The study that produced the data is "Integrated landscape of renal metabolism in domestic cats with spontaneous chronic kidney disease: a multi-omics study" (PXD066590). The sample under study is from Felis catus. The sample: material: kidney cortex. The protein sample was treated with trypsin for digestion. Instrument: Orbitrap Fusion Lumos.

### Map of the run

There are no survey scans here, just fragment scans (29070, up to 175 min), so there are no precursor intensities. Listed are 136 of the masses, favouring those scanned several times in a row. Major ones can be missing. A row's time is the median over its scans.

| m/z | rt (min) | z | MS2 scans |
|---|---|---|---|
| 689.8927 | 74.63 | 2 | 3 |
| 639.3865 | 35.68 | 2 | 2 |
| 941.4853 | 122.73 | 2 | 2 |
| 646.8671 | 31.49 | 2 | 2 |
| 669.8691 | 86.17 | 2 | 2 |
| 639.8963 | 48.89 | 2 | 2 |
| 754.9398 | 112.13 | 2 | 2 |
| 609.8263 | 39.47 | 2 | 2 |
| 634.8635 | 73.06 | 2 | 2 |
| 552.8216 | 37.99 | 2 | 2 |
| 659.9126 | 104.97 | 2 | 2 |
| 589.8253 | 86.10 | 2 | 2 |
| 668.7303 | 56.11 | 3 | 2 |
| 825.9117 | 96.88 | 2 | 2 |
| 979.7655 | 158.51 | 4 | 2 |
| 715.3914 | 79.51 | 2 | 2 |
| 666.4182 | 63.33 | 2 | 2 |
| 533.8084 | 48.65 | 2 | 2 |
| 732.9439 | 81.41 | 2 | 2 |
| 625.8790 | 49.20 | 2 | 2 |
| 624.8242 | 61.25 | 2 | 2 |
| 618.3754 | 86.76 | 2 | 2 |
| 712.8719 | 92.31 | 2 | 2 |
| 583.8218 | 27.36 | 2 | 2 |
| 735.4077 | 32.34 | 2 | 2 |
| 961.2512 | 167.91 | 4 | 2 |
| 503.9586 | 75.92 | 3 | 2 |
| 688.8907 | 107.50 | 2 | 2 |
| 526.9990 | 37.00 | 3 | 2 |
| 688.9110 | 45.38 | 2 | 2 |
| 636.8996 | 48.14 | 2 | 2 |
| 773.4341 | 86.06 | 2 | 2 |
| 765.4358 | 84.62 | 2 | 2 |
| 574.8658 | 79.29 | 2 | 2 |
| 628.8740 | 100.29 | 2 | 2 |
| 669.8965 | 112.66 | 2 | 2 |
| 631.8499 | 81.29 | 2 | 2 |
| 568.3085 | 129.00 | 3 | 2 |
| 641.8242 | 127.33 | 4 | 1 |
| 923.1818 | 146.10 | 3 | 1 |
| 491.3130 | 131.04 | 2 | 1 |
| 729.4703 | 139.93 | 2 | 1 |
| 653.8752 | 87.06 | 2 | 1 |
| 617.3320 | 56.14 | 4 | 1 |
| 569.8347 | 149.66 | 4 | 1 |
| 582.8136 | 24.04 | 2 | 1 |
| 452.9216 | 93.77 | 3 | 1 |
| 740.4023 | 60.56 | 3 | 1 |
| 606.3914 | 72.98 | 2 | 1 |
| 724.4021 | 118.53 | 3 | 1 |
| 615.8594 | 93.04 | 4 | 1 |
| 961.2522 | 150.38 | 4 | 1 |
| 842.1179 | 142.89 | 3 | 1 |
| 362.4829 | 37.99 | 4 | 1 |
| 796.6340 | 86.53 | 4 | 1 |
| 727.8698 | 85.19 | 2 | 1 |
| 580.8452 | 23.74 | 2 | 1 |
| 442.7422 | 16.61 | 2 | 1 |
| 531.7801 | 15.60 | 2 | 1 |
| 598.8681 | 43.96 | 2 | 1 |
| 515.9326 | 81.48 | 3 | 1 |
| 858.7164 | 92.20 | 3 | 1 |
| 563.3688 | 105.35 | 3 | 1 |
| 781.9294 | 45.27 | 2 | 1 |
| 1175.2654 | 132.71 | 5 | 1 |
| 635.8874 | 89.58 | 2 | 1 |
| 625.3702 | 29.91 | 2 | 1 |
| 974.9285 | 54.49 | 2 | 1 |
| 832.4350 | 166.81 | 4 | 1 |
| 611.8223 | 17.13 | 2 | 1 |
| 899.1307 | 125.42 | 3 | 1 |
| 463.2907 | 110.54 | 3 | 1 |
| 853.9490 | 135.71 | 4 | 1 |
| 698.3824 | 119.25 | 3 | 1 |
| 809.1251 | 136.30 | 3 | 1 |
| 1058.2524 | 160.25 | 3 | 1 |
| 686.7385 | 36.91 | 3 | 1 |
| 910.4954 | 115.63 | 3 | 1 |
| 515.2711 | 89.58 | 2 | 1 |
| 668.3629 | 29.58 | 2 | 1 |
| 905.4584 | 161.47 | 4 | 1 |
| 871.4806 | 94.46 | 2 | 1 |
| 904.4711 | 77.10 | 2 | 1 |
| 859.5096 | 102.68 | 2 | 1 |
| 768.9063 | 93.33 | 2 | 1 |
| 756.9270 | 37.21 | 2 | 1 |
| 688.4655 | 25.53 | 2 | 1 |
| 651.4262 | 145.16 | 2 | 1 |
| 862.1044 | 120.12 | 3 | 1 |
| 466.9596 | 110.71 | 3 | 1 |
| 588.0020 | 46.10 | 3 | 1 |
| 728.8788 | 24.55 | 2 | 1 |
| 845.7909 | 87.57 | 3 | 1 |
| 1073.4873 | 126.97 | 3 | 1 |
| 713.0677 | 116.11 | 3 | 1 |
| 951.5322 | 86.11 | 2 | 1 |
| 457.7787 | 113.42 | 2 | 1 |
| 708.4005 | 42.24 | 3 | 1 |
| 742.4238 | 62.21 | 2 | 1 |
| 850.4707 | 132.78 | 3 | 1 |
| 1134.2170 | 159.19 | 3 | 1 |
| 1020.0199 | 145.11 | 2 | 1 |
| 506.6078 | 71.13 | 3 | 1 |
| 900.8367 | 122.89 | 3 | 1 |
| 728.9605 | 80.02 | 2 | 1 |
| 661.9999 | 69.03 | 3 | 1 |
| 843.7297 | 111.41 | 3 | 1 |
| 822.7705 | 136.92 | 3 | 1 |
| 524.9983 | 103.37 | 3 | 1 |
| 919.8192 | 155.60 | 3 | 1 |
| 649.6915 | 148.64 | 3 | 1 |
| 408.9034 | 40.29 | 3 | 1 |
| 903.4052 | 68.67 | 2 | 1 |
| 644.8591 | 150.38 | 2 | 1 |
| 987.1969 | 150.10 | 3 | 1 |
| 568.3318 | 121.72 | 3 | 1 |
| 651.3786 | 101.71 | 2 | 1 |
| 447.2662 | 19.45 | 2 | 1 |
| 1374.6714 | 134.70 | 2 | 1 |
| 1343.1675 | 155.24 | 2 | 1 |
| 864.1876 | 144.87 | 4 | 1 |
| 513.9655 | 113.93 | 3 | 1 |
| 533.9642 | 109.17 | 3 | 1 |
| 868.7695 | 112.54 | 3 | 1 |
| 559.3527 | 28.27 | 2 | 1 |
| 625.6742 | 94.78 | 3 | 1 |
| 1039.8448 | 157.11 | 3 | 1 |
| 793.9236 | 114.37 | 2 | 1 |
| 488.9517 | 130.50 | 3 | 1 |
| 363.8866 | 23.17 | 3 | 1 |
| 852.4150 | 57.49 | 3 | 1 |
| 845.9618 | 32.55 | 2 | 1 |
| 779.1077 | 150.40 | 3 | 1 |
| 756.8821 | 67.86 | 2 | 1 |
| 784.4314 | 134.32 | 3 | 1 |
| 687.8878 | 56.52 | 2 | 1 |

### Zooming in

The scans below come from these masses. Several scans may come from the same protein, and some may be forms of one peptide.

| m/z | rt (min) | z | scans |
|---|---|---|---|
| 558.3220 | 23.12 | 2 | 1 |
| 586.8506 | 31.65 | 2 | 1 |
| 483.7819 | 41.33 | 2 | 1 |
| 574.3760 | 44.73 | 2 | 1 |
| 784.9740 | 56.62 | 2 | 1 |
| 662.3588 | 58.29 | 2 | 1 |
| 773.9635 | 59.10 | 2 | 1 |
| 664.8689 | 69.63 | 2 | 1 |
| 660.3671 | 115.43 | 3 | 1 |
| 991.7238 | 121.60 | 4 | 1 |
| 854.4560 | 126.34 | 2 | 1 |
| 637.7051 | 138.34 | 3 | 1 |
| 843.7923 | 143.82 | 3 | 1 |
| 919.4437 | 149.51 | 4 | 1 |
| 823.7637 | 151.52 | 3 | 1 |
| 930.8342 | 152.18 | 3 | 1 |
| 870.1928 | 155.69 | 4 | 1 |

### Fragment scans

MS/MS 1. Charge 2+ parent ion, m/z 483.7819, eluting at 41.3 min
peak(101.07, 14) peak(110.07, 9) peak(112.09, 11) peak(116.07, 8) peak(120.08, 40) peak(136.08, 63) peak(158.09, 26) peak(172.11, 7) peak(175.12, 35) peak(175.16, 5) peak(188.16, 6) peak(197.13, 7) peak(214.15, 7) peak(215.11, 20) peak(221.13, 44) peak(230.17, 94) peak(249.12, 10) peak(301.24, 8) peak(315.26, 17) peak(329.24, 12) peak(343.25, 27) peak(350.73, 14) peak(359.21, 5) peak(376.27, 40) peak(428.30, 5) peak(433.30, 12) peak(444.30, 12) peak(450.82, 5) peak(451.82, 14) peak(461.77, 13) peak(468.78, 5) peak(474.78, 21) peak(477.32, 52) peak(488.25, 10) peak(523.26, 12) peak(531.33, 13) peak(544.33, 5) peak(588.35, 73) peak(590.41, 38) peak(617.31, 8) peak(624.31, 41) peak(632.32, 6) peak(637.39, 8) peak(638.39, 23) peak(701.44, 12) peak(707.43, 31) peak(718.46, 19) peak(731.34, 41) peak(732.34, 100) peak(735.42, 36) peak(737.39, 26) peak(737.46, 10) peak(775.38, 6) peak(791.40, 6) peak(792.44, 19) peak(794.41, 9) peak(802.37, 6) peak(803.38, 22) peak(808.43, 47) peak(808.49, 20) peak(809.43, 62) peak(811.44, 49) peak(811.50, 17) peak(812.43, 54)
Peptide: [+229.1629]-LTSGFGR
Certainty: 0.99
From: Membrane cofactor protein (LOC102899273, A0ABI7W837)
Annotated peaks: 175.12 is y1, 523.26 is y5, 624.31 is y6, 343.25 is b1, 444.30 is b2, 531.33 is b3, 588.35 is b4, 735.42 is b5, 792.44 is b6, 158.09 is y1-NH3, 215.11 is y2-NH3, 315.26 is a1, 707.43 is a5, 474.78 is precursor-H2O++, 112.09 is immonium R-NH3, 120.08 is immonium F, 230.17 is cleaved tag

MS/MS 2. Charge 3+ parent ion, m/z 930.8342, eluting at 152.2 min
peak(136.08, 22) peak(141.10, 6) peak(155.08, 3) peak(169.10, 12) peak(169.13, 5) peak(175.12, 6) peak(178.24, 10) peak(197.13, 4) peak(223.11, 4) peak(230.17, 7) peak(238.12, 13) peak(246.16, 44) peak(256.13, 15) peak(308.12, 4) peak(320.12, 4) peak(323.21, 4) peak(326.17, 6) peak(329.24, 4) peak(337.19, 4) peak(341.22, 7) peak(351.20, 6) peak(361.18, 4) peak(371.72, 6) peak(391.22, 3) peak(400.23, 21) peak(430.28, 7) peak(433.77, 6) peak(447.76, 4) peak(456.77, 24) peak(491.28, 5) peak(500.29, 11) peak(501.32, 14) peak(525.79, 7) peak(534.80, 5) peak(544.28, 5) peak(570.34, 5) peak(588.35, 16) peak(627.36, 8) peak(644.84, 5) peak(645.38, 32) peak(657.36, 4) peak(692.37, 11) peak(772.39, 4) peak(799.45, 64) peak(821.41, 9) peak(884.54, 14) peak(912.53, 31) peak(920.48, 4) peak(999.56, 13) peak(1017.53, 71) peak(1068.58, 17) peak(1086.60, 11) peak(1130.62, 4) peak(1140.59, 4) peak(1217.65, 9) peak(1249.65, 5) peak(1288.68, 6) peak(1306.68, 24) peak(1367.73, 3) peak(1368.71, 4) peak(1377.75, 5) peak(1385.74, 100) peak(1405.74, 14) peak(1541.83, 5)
Peptide: [+229.1629]-VTASGPGLSSYGVPASLPVEFAIDAR
Certainty: 0.99
From: Calponin-homology (CH) domain-containing protein (FLNB, A0ABI7YC43)
Annotated peaks: 175.12 is y1, 246.16 is y2, 361.18 is y3, 692.37 is y6, 821.41 is y7, 920.48 is y8, 1017.53 is y9, 1130.62 is y10, 1217.65 is y11, 1288.68 is y12, 644.84 is y12++, 1385.74 is y13, 1541.83 is y15, 329.24 is b1, 430.28 is b2, 501.32 is b3, 588.35 is b4, 645.38 is b5, 799.45 is b7, 912.53 is b8, 999.56 is b9, 1086.60 is b10, 1249.65 is b11, 1306.68 is b12, 1405.74 is b13, 1367.73 is y13-H2O, 1368.71 is y13-NH3, 570.34 is b4-H2O, 627.36 is b5-H2O, 1068.58 is b10-H2O, 884.54 is a8, 1377.75 is a13, 141.10 is internal PA-CO, 155.08 is internal GP, 169.10 is internal PA, 169.13 is internal VP-CO, 197.13 is internal VP, 238.12 is internal PAS-H2O, 256.13 is internal PAS, 308.12 is internal SYG, 326.17 is internal PVE, 544.28 is internal PVEFA, 657.36 is internal PVEFAI, 136.08 is immonium Y, 230.17 is cleaved tag

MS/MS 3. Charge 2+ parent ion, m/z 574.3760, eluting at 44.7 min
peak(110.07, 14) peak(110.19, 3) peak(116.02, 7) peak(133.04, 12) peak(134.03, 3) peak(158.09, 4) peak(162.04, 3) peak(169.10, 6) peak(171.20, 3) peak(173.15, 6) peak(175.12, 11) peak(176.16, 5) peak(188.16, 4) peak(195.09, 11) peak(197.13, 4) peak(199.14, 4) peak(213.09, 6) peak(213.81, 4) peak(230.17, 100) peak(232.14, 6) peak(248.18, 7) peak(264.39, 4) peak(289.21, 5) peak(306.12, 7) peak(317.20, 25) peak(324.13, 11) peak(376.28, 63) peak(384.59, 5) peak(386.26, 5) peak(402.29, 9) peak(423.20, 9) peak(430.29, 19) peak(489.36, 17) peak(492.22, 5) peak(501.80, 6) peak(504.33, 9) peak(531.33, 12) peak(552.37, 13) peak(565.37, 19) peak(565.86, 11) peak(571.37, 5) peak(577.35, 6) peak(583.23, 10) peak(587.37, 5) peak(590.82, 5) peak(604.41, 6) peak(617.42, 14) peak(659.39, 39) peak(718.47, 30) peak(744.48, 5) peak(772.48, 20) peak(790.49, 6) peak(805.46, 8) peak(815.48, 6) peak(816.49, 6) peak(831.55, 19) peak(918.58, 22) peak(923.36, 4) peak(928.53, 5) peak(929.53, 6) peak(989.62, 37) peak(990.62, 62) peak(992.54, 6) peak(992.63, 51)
Peptide: [+229.1629]-SLGATLK[+229.1629]
Certainty: 0.60
Competing matches: something else - 0.40
From: Kinase non-catalytic C-lobe domain containing 1 (KNDC1, A0ABI7WZU4), if the peptide is right
Annotated peaks: 376.28 is y1, 489.36 is y2, 718.47 is y5, 831.55 is y6, 317.20 is b1, 430.29 is b2, 659.39 is b5, 772.48 is b6, 289.21 is a1, 402.29 is a2, 744.48 is a6, 565.37 is precursor-H2O++, 565.86 is precursor-NH3++, 230.17 is cleaved tag

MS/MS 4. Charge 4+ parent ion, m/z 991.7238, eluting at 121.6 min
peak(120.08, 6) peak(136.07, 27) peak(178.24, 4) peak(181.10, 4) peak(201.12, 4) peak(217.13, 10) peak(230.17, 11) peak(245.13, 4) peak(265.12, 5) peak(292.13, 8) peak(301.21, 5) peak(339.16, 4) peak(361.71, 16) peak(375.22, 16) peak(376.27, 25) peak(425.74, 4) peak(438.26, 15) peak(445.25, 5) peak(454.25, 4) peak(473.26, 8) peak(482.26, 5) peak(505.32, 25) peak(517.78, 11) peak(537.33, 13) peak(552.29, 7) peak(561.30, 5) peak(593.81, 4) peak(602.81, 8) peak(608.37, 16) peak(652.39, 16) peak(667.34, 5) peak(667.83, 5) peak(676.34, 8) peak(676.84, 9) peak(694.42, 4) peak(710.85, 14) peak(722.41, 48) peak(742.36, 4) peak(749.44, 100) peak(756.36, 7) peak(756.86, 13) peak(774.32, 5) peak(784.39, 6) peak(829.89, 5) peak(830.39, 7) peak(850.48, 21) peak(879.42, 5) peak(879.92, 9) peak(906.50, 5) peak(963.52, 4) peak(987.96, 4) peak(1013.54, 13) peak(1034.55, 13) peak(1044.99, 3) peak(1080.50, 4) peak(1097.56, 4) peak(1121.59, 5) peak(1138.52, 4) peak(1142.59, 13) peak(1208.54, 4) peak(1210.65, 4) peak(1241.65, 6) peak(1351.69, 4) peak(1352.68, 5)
Peptide: [+229.1629]-AHVANPSGASTEC[+57.0215]FVTDNADGTYQVEYTPFEK[+229.1629]
Certainty: 0.99
From: Calponin-homology (CH) domain-containing protein (FLNB, A0ABI7YC43)
Annotated peaks: 376.27 is y1, 505.32 is y2, 652.39 is y3, 749.44 is y4, 375.22 is y4++, 850.48 is y5, 425.74 is y5++, 1013.54 is y6, 1142.59 is y7, 1241.65 is y8, 301.21 is b1, 438.26 is b2, 537.33 is b3, 608.37 is b4, 722.41 is b5, 361.71 is b5++, 906.50 is b7, 963.52 is b8, 482.26 is b8++, 1034.55 is b9, 517.78 is b9++, 1121.59 is b10, 561.30 is b10++, 1351.69 is b12, 676.34 is b12++, 756.36 is b13++, 829.89 is b14++, 879.42 is b15++, 1352.68 is y9-NH3, 676.84 is y9-NH3++, 1044.99 is y16-NH3++, 473.26 is b8-H2O++, 552.29 is b10-H2O++, 602.81 is b11-H2O++, 667.34 is b12-H2O++, 667.83 is b12-NH3++, 694.42 is a5, 201.12 is internal VT, 217.13 is internal PF-CO, 245.13 is internal PF, 265.12 is internal TY, 292.13 is internal YQ, 120.08 is immonium F, 136.07 is immonium Y, 230.17 is cleaved tag, 830.39 is b14++ M+1, 879.92 is b15++ M+1

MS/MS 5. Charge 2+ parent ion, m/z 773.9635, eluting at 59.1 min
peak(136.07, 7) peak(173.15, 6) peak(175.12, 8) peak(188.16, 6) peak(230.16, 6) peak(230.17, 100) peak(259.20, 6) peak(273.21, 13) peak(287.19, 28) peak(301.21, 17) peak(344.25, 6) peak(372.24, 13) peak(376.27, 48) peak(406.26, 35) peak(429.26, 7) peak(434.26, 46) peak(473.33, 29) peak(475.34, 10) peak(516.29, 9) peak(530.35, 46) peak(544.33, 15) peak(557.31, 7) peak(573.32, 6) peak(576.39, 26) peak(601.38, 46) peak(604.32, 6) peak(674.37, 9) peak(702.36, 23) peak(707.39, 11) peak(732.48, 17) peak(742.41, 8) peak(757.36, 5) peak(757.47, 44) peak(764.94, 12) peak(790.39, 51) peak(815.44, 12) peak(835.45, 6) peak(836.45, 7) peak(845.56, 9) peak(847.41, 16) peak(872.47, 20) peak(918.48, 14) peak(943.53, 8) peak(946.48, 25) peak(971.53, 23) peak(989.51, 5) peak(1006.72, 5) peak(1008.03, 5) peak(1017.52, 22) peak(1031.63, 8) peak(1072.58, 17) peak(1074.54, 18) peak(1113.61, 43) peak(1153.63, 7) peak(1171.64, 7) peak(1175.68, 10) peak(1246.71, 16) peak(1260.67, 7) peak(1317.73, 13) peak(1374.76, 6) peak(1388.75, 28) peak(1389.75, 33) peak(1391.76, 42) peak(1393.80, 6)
Peptide: [+229.1629]-AAGSGELGVTVK[+229.1629]
Certainty: 0.99
From: Calponin-homology (CH) domain-containing protein (FLNB, A0ABI7YC43)
Annotated peaks: 376.27 is y1, 475.34 is y2, 576.39 is y3, 732.48 is y5, 845.56 is y6, 1031.63 is y8, 1175.68 is y10, 1246.71 is y11, 301.21 is b1, 372.24 is b2, 429.26 is b3, 516.29 is b4, 573.32 is b5, 702.36 is b6, 815.44 is b7, 872.47 is b8, 971.53 is b9, 1072.58 is b10, 1171.64 is b11, 1153.63 is b11-H2O, 273.21 is a1, 344.25 is a2, 674.37 is a6, 943.53 is a9, 230.17 is cleaved tag

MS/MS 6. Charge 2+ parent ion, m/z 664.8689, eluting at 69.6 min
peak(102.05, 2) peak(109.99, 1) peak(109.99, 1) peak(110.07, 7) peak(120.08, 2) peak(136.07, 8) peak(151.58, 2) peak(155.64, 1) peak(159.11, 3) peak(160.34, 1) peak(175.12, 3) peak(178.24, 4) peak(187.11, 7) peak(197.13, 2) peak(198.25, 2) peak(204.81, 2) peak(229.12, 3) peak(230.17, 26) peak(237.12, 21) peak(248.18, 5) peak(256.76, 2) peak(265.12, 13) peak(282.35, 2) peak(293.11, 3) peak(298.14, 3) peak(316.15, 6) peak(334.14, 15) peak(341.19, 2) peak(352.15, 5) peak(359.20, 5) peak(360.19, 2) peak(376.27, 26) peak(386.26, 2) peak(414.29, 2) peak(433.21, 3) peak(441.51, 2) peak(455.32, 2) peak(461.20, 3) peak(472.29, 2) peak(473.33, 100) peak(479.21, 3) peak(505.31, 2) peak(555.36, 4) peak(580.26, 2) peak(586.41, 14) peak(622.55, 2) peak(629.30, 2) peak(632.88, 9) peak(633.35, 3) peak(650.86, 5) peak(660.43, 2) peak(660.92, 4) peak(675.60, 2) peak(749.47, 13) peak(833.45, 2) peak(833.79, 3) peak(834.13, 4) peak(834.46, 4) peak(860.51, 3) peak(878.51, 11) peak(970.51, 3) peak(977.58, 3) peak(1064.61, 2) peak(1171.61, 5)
Peptide: TYSVEYLPK[+229.1629]
Certainty: 0.99
From: Calponin-homology (CH) domain-containing protein (FLNB, A0ABI7YC43)
Annotated peaks: 376.27 is y1, 473.33 is y2, 586.41 is y3, 749.47 is y4, 878.51 is y5, 977.58 is y6, 1064.61 is y7, 265.12 is b2, 352.15 is b3, 580.26 is b5, 455.32 is y2-H2O, 860.51 is y5-H2O, 334.14 is b3-H2O, 433.21 is b4-H2O, 237.12 is a2, 159.11 is internal SV-CO, 187.11 is internal SV, 229.12 is internal VE, 293.11 is internal EY, 298.14 is internal SVE-H2O, 316.15 is internal SVE, 479.21 is internal YSVE, 102.05 is immonium E, 136.07 is immonium Y, 230.17 is cleaved tag

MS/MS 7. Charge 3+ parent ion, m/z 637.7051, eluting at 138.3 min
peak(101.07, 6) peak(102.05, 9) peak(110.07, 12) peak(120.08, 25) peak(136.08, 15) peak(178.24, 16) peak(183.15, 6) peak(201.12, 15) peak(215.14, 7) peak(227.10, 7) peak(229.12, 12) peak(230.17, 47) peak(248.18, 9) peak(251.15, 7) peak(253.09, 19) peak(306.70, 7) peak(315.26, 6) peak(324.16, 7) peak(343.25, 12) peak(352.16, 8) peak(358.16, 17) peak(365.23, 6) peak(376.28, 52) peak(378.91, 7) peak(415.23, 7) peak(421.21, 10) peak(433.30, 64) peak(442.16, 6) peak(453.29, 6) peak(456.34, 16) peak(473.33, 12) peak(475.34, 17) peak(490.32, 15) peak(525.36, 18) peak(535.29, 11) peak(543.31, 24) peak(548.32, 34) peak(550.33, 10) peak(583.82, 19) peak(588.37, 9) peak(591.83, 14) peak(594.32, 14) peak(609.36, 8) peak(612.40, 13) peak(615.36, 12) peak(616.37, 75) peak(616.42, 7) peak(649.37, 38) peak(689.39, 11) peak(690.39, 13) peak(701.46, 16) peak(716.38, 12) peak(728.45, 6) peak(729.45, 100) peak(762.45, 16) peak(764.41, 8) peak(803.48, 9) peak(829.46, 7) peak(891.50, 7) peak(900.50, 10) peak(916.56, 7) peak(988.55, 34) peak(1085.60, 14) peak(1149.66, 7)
Peptide: [+229.1629]-ILC[+57.0215]LPPPEITN[+0.9840]GK[+229.1629]
Certainty: 0.99
From: Membrane cofactor protein (LOC102899273, A0ABI7W837)
Annotated peaks: 376.28 is y1, 433.30 is y2, 548.32 is y3, 649.37 is y4, 762.45 is y5, 891.50 is y6, 988.55 is y7, 1085.60 is y8, 543.31 is y8++, 591.83 is y9++, 343.25 is b1, 456.34 is b2, 616.37 is b3, 729.45 is b4, 1149.66 is b8, 315.26 is a1, 588.37 is a3, 701.46 is a4, 215.14 is internal IT, 227.10 is internal PE, 324.16 is internal PPE, 421.21 is internal PPPE, 102.05 is immonium E, 230.17 is cleaved tag

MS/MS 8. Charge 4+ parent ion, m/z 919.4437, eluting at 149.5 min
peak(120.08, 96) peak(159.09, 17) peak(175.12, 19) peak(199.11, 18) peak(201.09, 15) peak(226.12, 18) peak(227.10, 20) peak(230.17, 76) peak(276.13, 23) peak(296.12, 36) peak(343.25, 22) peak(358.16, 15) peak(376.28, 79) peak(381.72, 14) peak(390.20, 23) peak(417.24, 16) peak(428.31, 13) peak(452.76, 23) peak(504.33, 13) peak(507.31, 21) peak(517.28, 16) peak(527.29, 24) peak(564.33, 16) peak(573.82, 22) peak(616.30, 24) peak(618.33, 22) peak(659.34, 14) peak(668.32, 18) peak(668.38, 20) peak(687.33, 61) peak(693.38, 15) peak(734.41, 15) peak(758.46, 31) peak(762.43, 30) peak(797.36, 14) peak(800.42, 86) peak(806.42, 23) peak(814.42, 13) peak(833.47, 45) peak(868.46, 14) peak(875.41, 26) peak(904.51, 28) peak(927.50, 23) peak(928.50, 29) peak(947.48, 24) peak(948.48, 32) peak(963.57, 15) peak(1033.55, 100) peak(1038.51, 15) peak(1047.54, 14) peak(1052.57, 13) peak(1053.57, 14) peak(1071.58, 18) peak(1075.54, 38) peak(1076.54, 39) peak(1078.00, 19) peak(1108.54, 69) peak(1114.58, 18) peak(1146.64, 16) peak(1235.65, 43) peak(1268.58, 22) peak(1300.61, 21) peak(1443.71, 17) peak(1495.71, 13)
Peptide: [+229.1629]-VVYGGGAAEISC[+57.0215]ALAVSQEADQC[+57.0215]PTLEQYAMR with an M+1 precursor
Certainty: 0.90
From: T-complex protein 1 subunit epsilon (CCT5, A0ABI7YZ56)
Annotated peaks: 175.12 is y1, 668.32 is y5, 797.36 is y6, 1108.54 is y9, 1268.58 is y10, 428.31 is b2, 762.43 is b6, 833.47 is b7, 904.51 is b8, 1033.55 is b9, 1146.64 is b10, 230.17 is cleaved tag

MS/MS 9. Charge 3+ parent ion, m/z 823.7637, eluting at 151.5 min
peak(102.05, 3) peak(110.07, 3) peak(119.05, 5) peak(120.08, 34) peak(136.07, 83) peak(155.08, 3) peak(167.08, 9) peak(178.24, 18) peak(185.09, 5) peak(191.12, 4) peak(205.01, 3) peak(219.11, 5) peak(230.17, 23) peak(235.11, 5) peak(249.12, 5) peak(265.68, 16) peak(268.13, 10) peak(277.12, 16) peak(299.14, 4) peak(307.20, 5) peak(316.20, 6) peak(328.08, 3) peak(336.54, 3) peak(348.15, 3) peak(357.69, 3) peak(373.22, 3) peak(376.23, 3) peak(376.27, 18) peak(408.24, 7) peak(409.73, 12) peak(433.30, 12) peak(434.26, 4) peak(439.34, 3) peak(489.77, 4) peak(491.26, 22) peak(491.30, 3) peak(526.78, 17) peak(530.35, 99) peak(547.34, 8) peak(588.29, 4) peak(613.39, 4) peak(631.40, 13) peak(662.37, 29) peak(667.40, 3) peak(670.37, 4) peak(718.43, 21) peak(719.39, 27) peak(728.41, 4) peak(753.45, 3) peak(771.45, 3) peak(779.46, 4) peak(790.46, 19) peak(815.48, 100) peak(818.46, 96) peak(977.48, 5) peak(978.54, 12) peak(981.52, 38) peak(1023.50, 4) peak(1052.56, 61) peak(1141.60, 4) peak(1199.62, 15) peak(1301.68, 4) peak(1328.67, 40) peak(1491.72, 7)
Peptide: [+229.1629]-GFLDGVYAFEYYPSTPGK[+229.1629]
Certainty: 0.99
From: Calponin-homology (CH) domain-containing protein (FLNB, A0ABI7YC43)
Annotated peaks: 376.27 is y1, 433.30 is y2, 530.35 is y3, 265.68 is y3++, 631.40 is y4, 316.20 is y4++, 718.43 is y5, 815.48 is y6, 408.24 is y6++, 978.54 is y7, 489.77 is y7++, 1141.60 is y8, 434.26 is b2, 547.34 is b3, 662.37 is b4, 719.39 is b5, 818.46 is b6, 981.52 is b7, 1052.56 is b8, 1199.62 is b9, 1328.67 is b10, 1491.72 is b11, 613.39 is y4-H2O, 307.20 is y4-H2O++, 790.46 is a6, 155.08 is internal PG, 167.08 is internal PS-H2O, 185.09 is internal PS, 191.12 is internal AF-CO, 219.11 is internal AF, 235.11 is internal YA, 249.12 is internal FE-CO, 277.12 is internal FE, 348.15 is internal AFE, 102.05 is immonium E, 120.08 is immonium F, 136.07 is immonium Y, 230.17 is cleaved tag

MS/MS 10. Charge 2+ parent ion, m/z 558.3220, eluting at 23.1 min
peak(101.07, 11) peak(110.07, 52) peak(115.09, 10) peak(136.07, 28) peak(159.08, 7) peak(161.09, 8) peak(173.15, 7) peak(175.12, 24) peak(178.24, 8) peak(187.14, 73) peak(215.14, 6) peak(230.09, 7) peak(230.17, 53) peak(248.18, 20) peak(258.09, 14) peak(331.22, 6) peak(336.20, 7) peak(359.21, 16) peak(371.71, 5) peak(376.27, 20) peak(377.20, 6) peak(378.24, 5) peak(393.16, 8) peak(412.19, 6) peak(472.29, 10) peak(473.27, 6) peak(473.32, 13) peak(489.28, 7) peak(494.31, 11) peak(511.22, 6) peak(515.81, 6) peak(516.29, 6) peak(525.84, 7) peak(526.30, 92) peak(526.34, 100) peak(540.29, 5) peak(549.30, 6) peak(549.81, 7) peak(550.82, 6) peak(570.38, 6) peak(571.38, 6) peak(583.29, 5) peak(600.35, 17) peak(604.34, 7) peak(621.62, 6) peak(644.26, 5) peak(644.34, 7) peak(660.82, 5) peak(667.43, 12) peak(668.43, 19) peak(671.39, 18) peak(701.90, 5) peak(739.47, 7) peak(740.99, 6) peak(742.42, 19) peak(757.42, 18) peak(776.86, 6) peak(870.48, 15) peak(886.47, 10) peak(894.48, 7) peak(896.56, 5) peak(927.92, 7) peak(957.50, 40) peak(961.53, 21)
Peptide: [+229.1629]-ELQAAQAR
Certainty: 0.99
From: Apolipoprotein E (NOP53, A0ABI7Y5R7)
Annotated peaks: 175.12 is y1, 516.29 is y5, 644.34 is y6, 757.42 is y7, 359.21 is b1, 472.29 is b2, 600.35 is b3, 671.39 is b4, 742.42 is b5, 870.48 is b6, 331.22 is a1, 549.81 is precursor-NH3++, 101.07 is immonium Q, 230.17 is cleaved tag

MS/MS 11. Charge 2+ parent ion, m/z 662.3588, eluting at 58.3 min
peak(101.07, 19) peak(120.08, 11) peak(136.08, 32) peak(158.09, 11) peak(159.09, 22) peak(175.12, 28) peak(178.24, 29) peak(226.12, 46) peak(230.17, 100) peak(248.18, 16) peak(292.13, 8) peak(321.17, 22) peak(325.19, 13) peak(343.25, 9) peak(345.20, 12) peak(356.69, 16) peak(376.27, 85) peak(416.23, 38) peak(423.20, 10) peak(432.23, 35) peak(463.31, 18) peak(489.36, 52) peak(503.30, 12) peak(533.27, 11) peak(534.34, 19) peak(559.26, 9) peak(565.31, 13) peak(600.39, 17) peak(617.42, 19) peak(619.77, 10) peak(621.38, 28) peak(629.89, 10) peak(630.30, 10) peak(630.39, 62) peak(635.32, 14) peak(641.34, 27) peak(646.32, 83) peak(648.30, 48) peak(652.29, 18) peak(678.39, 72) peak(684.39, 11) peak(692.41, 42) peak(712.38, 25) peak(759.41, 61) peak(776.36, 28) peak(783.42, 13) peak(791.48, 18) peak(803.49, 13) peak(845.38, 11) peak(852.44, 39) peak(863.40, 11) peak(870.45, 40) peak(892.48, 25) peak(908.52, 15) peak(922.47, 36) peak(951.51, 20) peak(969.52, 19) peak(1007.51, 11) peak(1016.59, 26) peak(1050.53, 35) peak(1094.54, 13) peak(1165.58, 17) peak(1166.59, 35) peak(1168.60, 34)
Peptide: [+229.1629]-SDVDLYQVR
Certainty: 0.99
From: 26S proteasome non-ATPase regulatory subunit 9 (A0ABI7Z3T4)
Annotated peaks: 175.12 is y1, 565.31 is y4, 678.39 is y5, 892.48 is y7, 1007.51 is y8, 432.23 is b2, 646.32 is b4, 759.41 is b5, 922.47 is b6, 1050.53 is b7, 158.09 is y1-NH3, 503.30 is a3, 101.07 is immonium Q, 136.08 is immonium Y, 230.17 is cleaved tag

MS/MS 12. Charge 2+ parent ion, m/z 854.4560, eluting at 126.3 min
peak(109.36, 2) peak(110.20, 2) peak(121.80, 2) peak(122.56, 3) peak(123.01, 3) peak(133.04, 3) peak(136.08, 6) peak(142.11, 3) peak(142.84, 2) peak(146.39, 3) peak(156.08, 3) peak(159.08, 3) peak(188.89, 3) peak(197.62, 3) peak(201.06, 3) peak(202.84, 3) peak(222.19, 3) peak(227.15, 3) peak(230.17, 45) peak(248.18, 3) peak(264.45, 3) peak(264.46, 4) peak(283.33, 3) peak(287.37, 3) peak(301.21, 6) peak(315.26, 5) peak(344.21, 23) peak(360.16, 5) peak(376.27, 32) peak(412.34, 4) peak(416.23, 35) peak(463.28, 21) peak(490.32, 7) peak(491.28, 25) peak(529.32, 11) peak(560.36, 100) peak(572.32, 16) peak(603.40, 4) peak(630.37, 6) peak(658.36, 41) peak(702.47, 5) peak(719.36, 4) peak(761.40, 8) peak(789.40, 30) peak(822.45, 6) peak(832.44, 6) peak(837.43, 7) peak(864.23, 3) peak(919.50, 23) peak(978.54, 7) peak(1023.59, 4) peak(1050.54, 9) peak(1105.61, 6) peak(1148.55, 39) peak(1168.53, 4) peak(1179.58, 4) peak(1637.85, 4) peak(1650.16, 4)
Peptide: [+229.1629]-ADIEMPFDPSK[+229.1629]
Certainty: 0.99
From: Calponin-homology (CH) domain-containing protein (FLNB, A0ABI7YC43)
Annotated peaks: 376.27 is y1, 560.36 is y3, 822.45 is y5, 919.50 is y6, 1050.54 is y7, 1179.58 is y8, 301.21 is b1, 416.23 is b2, 529.32 is b3, 658.36 is b4, 789.40 is b5, 1148.55 is b8, 630.37 is a4, 761.40 is a5, 360.16 is internal PFD, 230.17 is cleaved tag

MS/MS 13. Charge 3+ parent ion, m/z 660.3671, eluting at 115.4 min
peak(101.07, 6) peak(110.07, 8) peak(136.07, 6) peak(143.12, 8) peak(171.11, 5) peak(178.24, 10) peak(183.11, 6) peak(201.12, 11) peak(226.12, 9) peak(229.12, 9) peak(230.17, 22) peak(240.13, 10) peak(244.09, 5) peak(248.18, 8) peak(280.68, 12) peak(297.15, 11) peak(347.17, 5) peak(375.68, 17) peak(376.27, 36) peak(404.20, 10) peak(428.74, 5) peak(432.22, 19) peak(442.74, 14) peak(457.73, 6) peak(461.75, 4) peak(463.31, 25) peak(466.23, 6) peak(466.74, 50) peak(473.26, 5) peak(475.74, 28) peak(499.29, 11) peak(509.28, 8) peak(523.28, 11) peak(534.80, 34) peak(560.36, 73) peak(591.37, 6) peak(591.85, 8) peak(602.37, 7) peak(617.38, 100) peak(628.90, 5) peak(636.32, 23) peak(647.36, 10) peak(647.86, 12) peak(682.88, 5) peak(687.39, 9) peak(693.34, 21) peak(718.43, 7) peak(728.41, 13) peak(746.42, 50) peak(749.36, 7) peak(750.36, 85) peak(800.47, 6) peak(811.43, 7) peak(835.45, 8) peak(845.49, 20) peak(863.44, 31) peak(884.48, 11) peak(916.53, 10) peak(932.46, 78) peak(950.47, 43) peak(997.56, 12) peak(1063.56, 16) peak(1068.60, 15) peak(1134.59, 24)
Peptide: [+229.1629]-DAGYGGISLAVEGPSK[+229.1629]
Certainty: 0.99
From: Calponin-homology (CH) domain-containing protein (FLNB, A0ABI7YC43)
Annotated peaks: 376.27 is y1, 463.31 is y2, 560.36 is y3, 280.68 is y3++, 617.38 is y4, 746.42 is y5, 845.49 is y6, 916.53 is y7, 473.26 is b3, 636.32 is b4, 693.34 is b5, 750.36 is b6, 863.44 is b7, 950.47 is b8, 1063.56 is b9, 1134.59 is b10, 728.41 is y5-H2O, 932.46 is b8-H2O, 835.45 is a7, 143.12 is internal GI-CO, 171.11 is internal GI, 183.11 is internal IS-H2O, 201.12 is internal IS, 229.12 is internal VE, 136.07 is immonium Y, 230.17 is cleaved tag

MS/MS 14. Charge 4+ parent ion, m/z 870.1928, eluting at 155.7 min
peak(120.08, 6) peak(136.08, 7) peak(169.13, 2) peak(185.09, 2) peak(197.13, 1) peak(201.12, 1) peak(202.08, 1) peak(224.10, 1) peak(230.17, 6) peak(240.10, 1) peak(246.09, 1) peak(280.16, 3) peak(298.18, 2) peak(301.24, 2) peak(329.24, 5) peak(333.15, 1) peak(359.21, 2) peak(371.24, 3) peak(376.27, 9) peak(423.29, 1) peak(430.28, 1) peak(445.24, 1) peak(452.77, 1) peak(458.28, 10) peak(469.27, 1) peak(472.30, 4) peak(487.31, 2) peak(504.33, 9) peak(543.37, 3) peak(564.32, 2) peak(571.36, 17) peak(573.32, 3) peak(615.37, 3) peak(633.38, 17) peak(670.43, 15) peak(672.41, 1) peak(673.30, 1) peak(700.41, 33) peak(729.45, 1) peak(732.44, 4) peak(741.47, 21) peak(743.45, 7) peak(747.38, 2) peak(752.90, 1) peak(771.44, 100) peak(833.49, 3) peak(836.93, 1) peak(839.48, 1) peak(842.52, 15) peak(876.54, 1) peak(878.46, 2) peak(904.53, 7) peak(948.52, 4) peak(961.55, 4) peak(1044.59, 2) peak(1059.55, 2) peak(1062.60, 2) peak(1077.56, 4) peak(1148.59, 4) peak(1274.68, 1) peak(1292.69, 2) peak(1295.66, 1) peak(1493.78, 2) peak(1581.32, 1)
Peptide: [+229.1629]-ELVVAYGTTENSPVTFMNFAEDTVEQK[+229.1629]
Certainty: 0.99
From: Medium-chain acyl-CoA ligase ACSF2, mitochondrial (ACSF2, A0ABI8ACU1)
Annotated peaks: 376.27 is y1, 504.33 is y2, 633.38 is y3, 732.44 is y4, 833.49 is y5, 948.52 is y6, 1077.56 is y7, 1148.59 is y8, 1295.66 is y9, 359.21 is b1, 472.30 is b2, 571.36 is b3, 670.43 is b4, 741.47 is b5, 904.53 is b6, 961.55 is b7, 1062.60 is b8, 1292.69 is b10, 1493.78 is b12, 487.31 is y2-NH3, 615.37 is y3-H2O, 1059.55 is y7-H2O, 1044.59 is b8-H2O, 1274.68 is b10-H2O, 543.37 is a3, 876.54 is a6, 169.13 is internal PV-CO, 185.09 is internal SP, 197.13 is internal PV, 201.12 is internal VT, 202.08 is internal NS, 246.09 is internal MN, 280.16 is internal PVT-H2O, 298.18 is internal PVT, 333.15 is internal NFA, 445.24 is internal PVTF, 120.08 is immonium F, 136.08 is immonium Y, 230.17 is cleaved tag

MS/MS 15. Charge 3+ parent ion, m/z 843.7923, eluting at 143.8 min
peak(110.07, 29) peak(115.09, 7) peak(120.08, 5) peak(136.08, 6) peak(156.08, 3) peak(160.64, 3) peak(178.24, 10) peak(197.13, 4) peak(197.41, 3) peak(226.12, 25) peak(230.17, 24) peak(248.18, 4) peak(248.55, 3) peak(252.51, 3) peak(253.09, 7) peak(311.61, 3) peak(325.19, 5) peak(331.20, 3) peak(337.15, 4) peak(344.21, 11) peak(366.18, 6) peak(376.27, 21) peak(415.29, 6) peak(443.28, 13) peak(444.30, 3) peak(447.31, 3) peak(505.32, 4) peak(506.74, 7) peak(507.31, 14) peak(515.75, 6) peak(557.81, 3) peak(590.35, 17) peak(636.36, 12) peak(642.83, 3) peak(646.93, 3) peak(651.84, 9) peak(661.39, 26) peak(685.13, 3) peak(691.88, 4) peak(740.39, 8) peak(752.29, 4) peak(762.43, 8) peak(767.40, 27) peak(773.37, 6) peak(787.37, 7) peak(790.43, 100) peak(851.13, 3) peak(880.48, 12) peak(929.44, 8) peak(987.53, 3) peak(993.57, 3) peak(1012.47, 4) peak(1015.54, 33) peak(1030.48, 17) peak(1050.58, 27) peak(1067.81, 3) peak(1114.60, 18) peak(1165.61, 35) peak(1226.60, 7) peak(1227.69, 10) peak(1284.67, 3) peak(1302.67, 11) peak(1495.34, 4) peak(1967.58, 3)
Peptide: [+229.1629]-NVFAEPQVLHN[+0.9840]GLIMEMK[+229.1629]
Certainty: 0.99
From: Succinyl-CoA:glutarate-CoA transferase (SUGCT, A0ABI7XEL0)
Annotated peaks: 376.27 is y1, 507.31 is y2, 636.36 is y3, 767.40 is y4, 880.48 is y5, 993.57 is y6, 1050.58 is y7, 1165.61 is y8, 1302.67 is y9, 651.84 is y9++, 344.21 is b1, 443.28 is b2, 590.35 is b3, 661.39 is b4, 790.43 is b5, 1015.54 is b7, 1114.60 is b8, 1227.69 is b9, 740.39 is b11++, 1284.67 is y9-H2O, 642.83 is y9-H2O++, 415.29 is a2, 762.43 is a5, 226.12 is internal PQ, 253.09 is internal HN[+0.9840], 325.19 is internal PQV, 366.18 is internal LHN[+0.9840], 110.07 is immonium H, 120.08 is immonium F, 230.17 is cleaved tag

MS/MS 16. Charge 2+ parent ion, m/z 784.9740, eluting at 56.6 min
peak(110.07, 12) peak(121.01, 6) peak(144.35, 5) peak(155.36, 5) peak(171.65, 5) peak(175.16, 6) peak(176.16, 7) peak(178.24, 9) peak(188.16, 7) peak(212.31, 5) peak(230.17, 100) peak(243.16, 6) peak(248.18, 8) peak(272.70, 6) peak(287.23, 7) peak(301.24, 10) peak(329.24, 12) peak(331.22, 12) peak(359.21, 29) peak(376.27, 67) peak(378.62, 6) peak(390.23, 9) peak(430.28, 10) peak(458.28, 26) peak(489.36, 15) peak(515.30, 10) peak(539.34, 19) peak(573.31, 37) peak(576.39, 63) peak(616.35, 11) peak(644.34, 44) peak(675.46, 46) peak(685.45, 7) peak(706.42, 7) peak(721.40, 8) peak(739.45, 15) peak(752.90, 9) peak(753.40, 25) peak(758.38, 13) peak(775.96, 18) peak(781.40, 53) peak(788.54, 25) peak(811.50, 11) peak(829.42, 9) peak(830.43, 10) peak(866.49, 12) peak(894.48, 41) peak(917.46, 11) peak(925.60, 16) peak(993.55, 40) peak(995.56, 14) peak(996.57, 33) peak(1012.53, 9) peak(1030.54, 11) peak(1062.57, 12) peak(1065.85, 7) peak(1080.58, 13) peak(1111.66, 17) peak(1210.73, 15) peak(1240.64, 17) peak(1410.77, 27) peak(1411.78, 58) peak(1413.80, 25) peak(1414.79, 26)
Peptide: [+229.1629]-EVGEHLVSIK[+229.1629]
Certainty: 0.99
From: Calponin-homology (CH) domain-containing protein (FLNB, A0ABI7YC43)
Annotated peaks: 376.27 is y1, 489.36 is y2, 576.39 is y3, 675.46 is y4, 788.54 is y5, 925.60 is y6, 1111.66 is y8, 1210.73 is y9, 359.21 is b1, 458.28 is b2, 515.30 is b3, 644.34 is b4, 781.40 is b5, 894.48 is b6, 993.55 is b7, 1080.58 is b8, 1062.57 is b8-H2O, 331.22 is a1, 430.28 is a2, 616.35 is a4, 753.40 is a5, 866.49 is a6, 110.07 is immonium H, 230.17 is cleaved tag

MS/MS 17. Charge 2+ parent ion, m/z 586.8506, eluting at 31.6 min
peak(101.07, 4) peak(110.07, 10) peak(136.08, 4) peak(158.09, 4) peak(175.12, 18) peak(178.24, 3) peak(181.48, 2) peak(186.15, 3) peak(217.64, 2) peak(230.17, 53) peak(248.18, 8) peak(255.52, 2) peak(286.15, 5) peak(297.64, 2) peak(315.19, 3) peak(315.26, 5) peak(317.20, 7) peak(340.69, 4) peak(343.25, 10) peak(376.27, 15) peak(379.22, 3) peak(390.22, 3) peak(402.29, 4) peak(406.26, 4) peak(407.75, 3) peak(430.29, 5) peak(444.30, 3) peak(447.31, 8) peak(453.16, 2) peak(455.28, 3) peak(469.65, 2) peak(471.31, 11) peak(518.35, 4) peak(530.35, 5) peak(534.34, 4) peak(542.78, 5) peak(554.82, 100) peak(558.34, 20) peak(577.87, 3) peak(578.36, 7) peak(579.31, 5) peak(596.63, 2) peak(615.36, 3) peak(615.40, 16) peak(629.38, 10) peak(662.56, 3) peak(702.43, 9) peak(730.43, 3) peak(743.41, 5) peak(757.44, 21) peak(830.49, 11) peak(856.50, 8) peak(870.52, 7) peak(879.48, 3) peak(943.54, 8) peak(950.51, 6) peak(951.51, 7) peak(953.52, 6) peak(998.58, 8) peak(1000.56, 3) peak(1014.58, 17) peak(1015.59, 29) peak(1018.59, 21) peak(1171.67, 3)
Peptide: [+229.1629]-SLQAQLQR
Certainty: 0.99
From: Phosphatidylinositol-3-phosphatase SAC1 (SACM1L, A0ABI8ALI2)
Annotated peaks: 175.12 is y1, 615.36 is y5, 743.41 is y6, 856.50 is y7, 317.20 is b1, 430.29 is b2, 558.34 is b3, 629.38 is b4, 757.44 is b5, 870.52 is b6, 998.58 is b7, 158.09 is y1-NH3, 286.15 is y2-NH3, 402.29 is a2, 530.35 is a3, 101.07 is immonium Q, 230.17 is cleaved tag

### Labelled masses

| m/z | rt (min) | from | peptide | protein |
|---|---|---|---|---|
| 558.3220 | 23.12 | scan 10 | [+229.1629]-ELQAAQAR | NOP53 |
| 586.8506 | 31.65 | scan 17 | [+229.1629]-SLQAQLQR | SACM1L |
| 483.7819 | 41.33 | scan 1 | [+229.1629]-LTSGFGR | Membrane cofactor protein (A0ABI7W837) |
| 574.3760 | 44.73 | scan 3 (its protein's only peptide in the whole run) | [+229.1629]-SLGATLK[+229.1629] (uncertain) | KNDC1, if the peptide is right (rests on one peptide) |
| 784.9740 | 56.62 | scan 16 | [+229.1629]-EVGEHLVSIK[+229.1629] | FLNB |
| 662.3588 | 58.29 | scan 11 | [+229.1629]-SDVDLYQVR | 26S proteasome non-ATPase regulatory subunit 9 (A0ABI7Z3T4) |
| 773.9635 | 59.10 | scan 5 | [+229.1629]-AAGSGELGVTVK[+229.1629] | FLNB |
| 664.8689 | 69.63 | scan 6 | TYSVEYLPK[+229.1629] | FLNB |
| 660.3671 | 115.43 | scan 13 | [+229.1629]-DAGYGGISLAVEGPSK[+229.1629] | FLNB |
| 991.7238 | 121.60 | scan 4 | [+229.1629]-AHVANPSGASTEC[+57.0215]FVTDNADGTYQVEYTPFEK[+229.1629] | FLNB |
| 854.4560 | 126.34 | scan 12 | [+229.1629]-ADIEMPFDPSK[+229.1629] | FLNB |
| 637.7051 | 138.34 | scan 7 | [+229.1629]-ILC[+57.0215]LPPPEITN[+0.9840]GK[+229.1629] | Membrane cofactor protein (A0ABI7W837) |
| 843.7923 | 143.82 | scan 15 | [+229.1629]-NVFAEPQVLHN[+0.9840]GLIMEMK[+229.1629] | SUGCT |
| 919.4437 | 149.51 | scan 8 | [+229.1629]-VVYGGGAAEISC[+57.0215]ALAVSQEADQC[+57.0215]PTLEQYAMR with an M+1 precursor | CCT5 |
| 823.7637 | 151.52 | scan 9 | [+229.1629]-GFLDGVYAFEYYPSTPGK[+229.1629] | FLNB |
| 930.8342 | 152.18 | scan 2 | [+229.1629]-VTASGPGLSSYGVPASLPVEFAIDAR | FLNB |
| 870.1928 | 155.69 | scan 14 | [+229.1629]-ELVVAYGTTENSPVTFMNFAEDTVEQK[+229.1629] | ACSF2 |

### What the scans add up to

- Scans 1 and 7: 2 peptides of Membrane cofactor protein (LOC102899273, A0ABI7W837). These scans cover residues 168-180 and 246-252 of its 401 residues.
- Scans 2, 4, 5, 6, 9, 12, 13 and 16: 8 peptides of Calponin-homology (CH) domain-containing protein (FLNB, A0ABI7YC43). These scans cover residues 314-322, 481-492, 505-522, 1125-1135, 1268-1299, 1551-1576, 2001-2010 and 2060-2075 of its 2633 residues.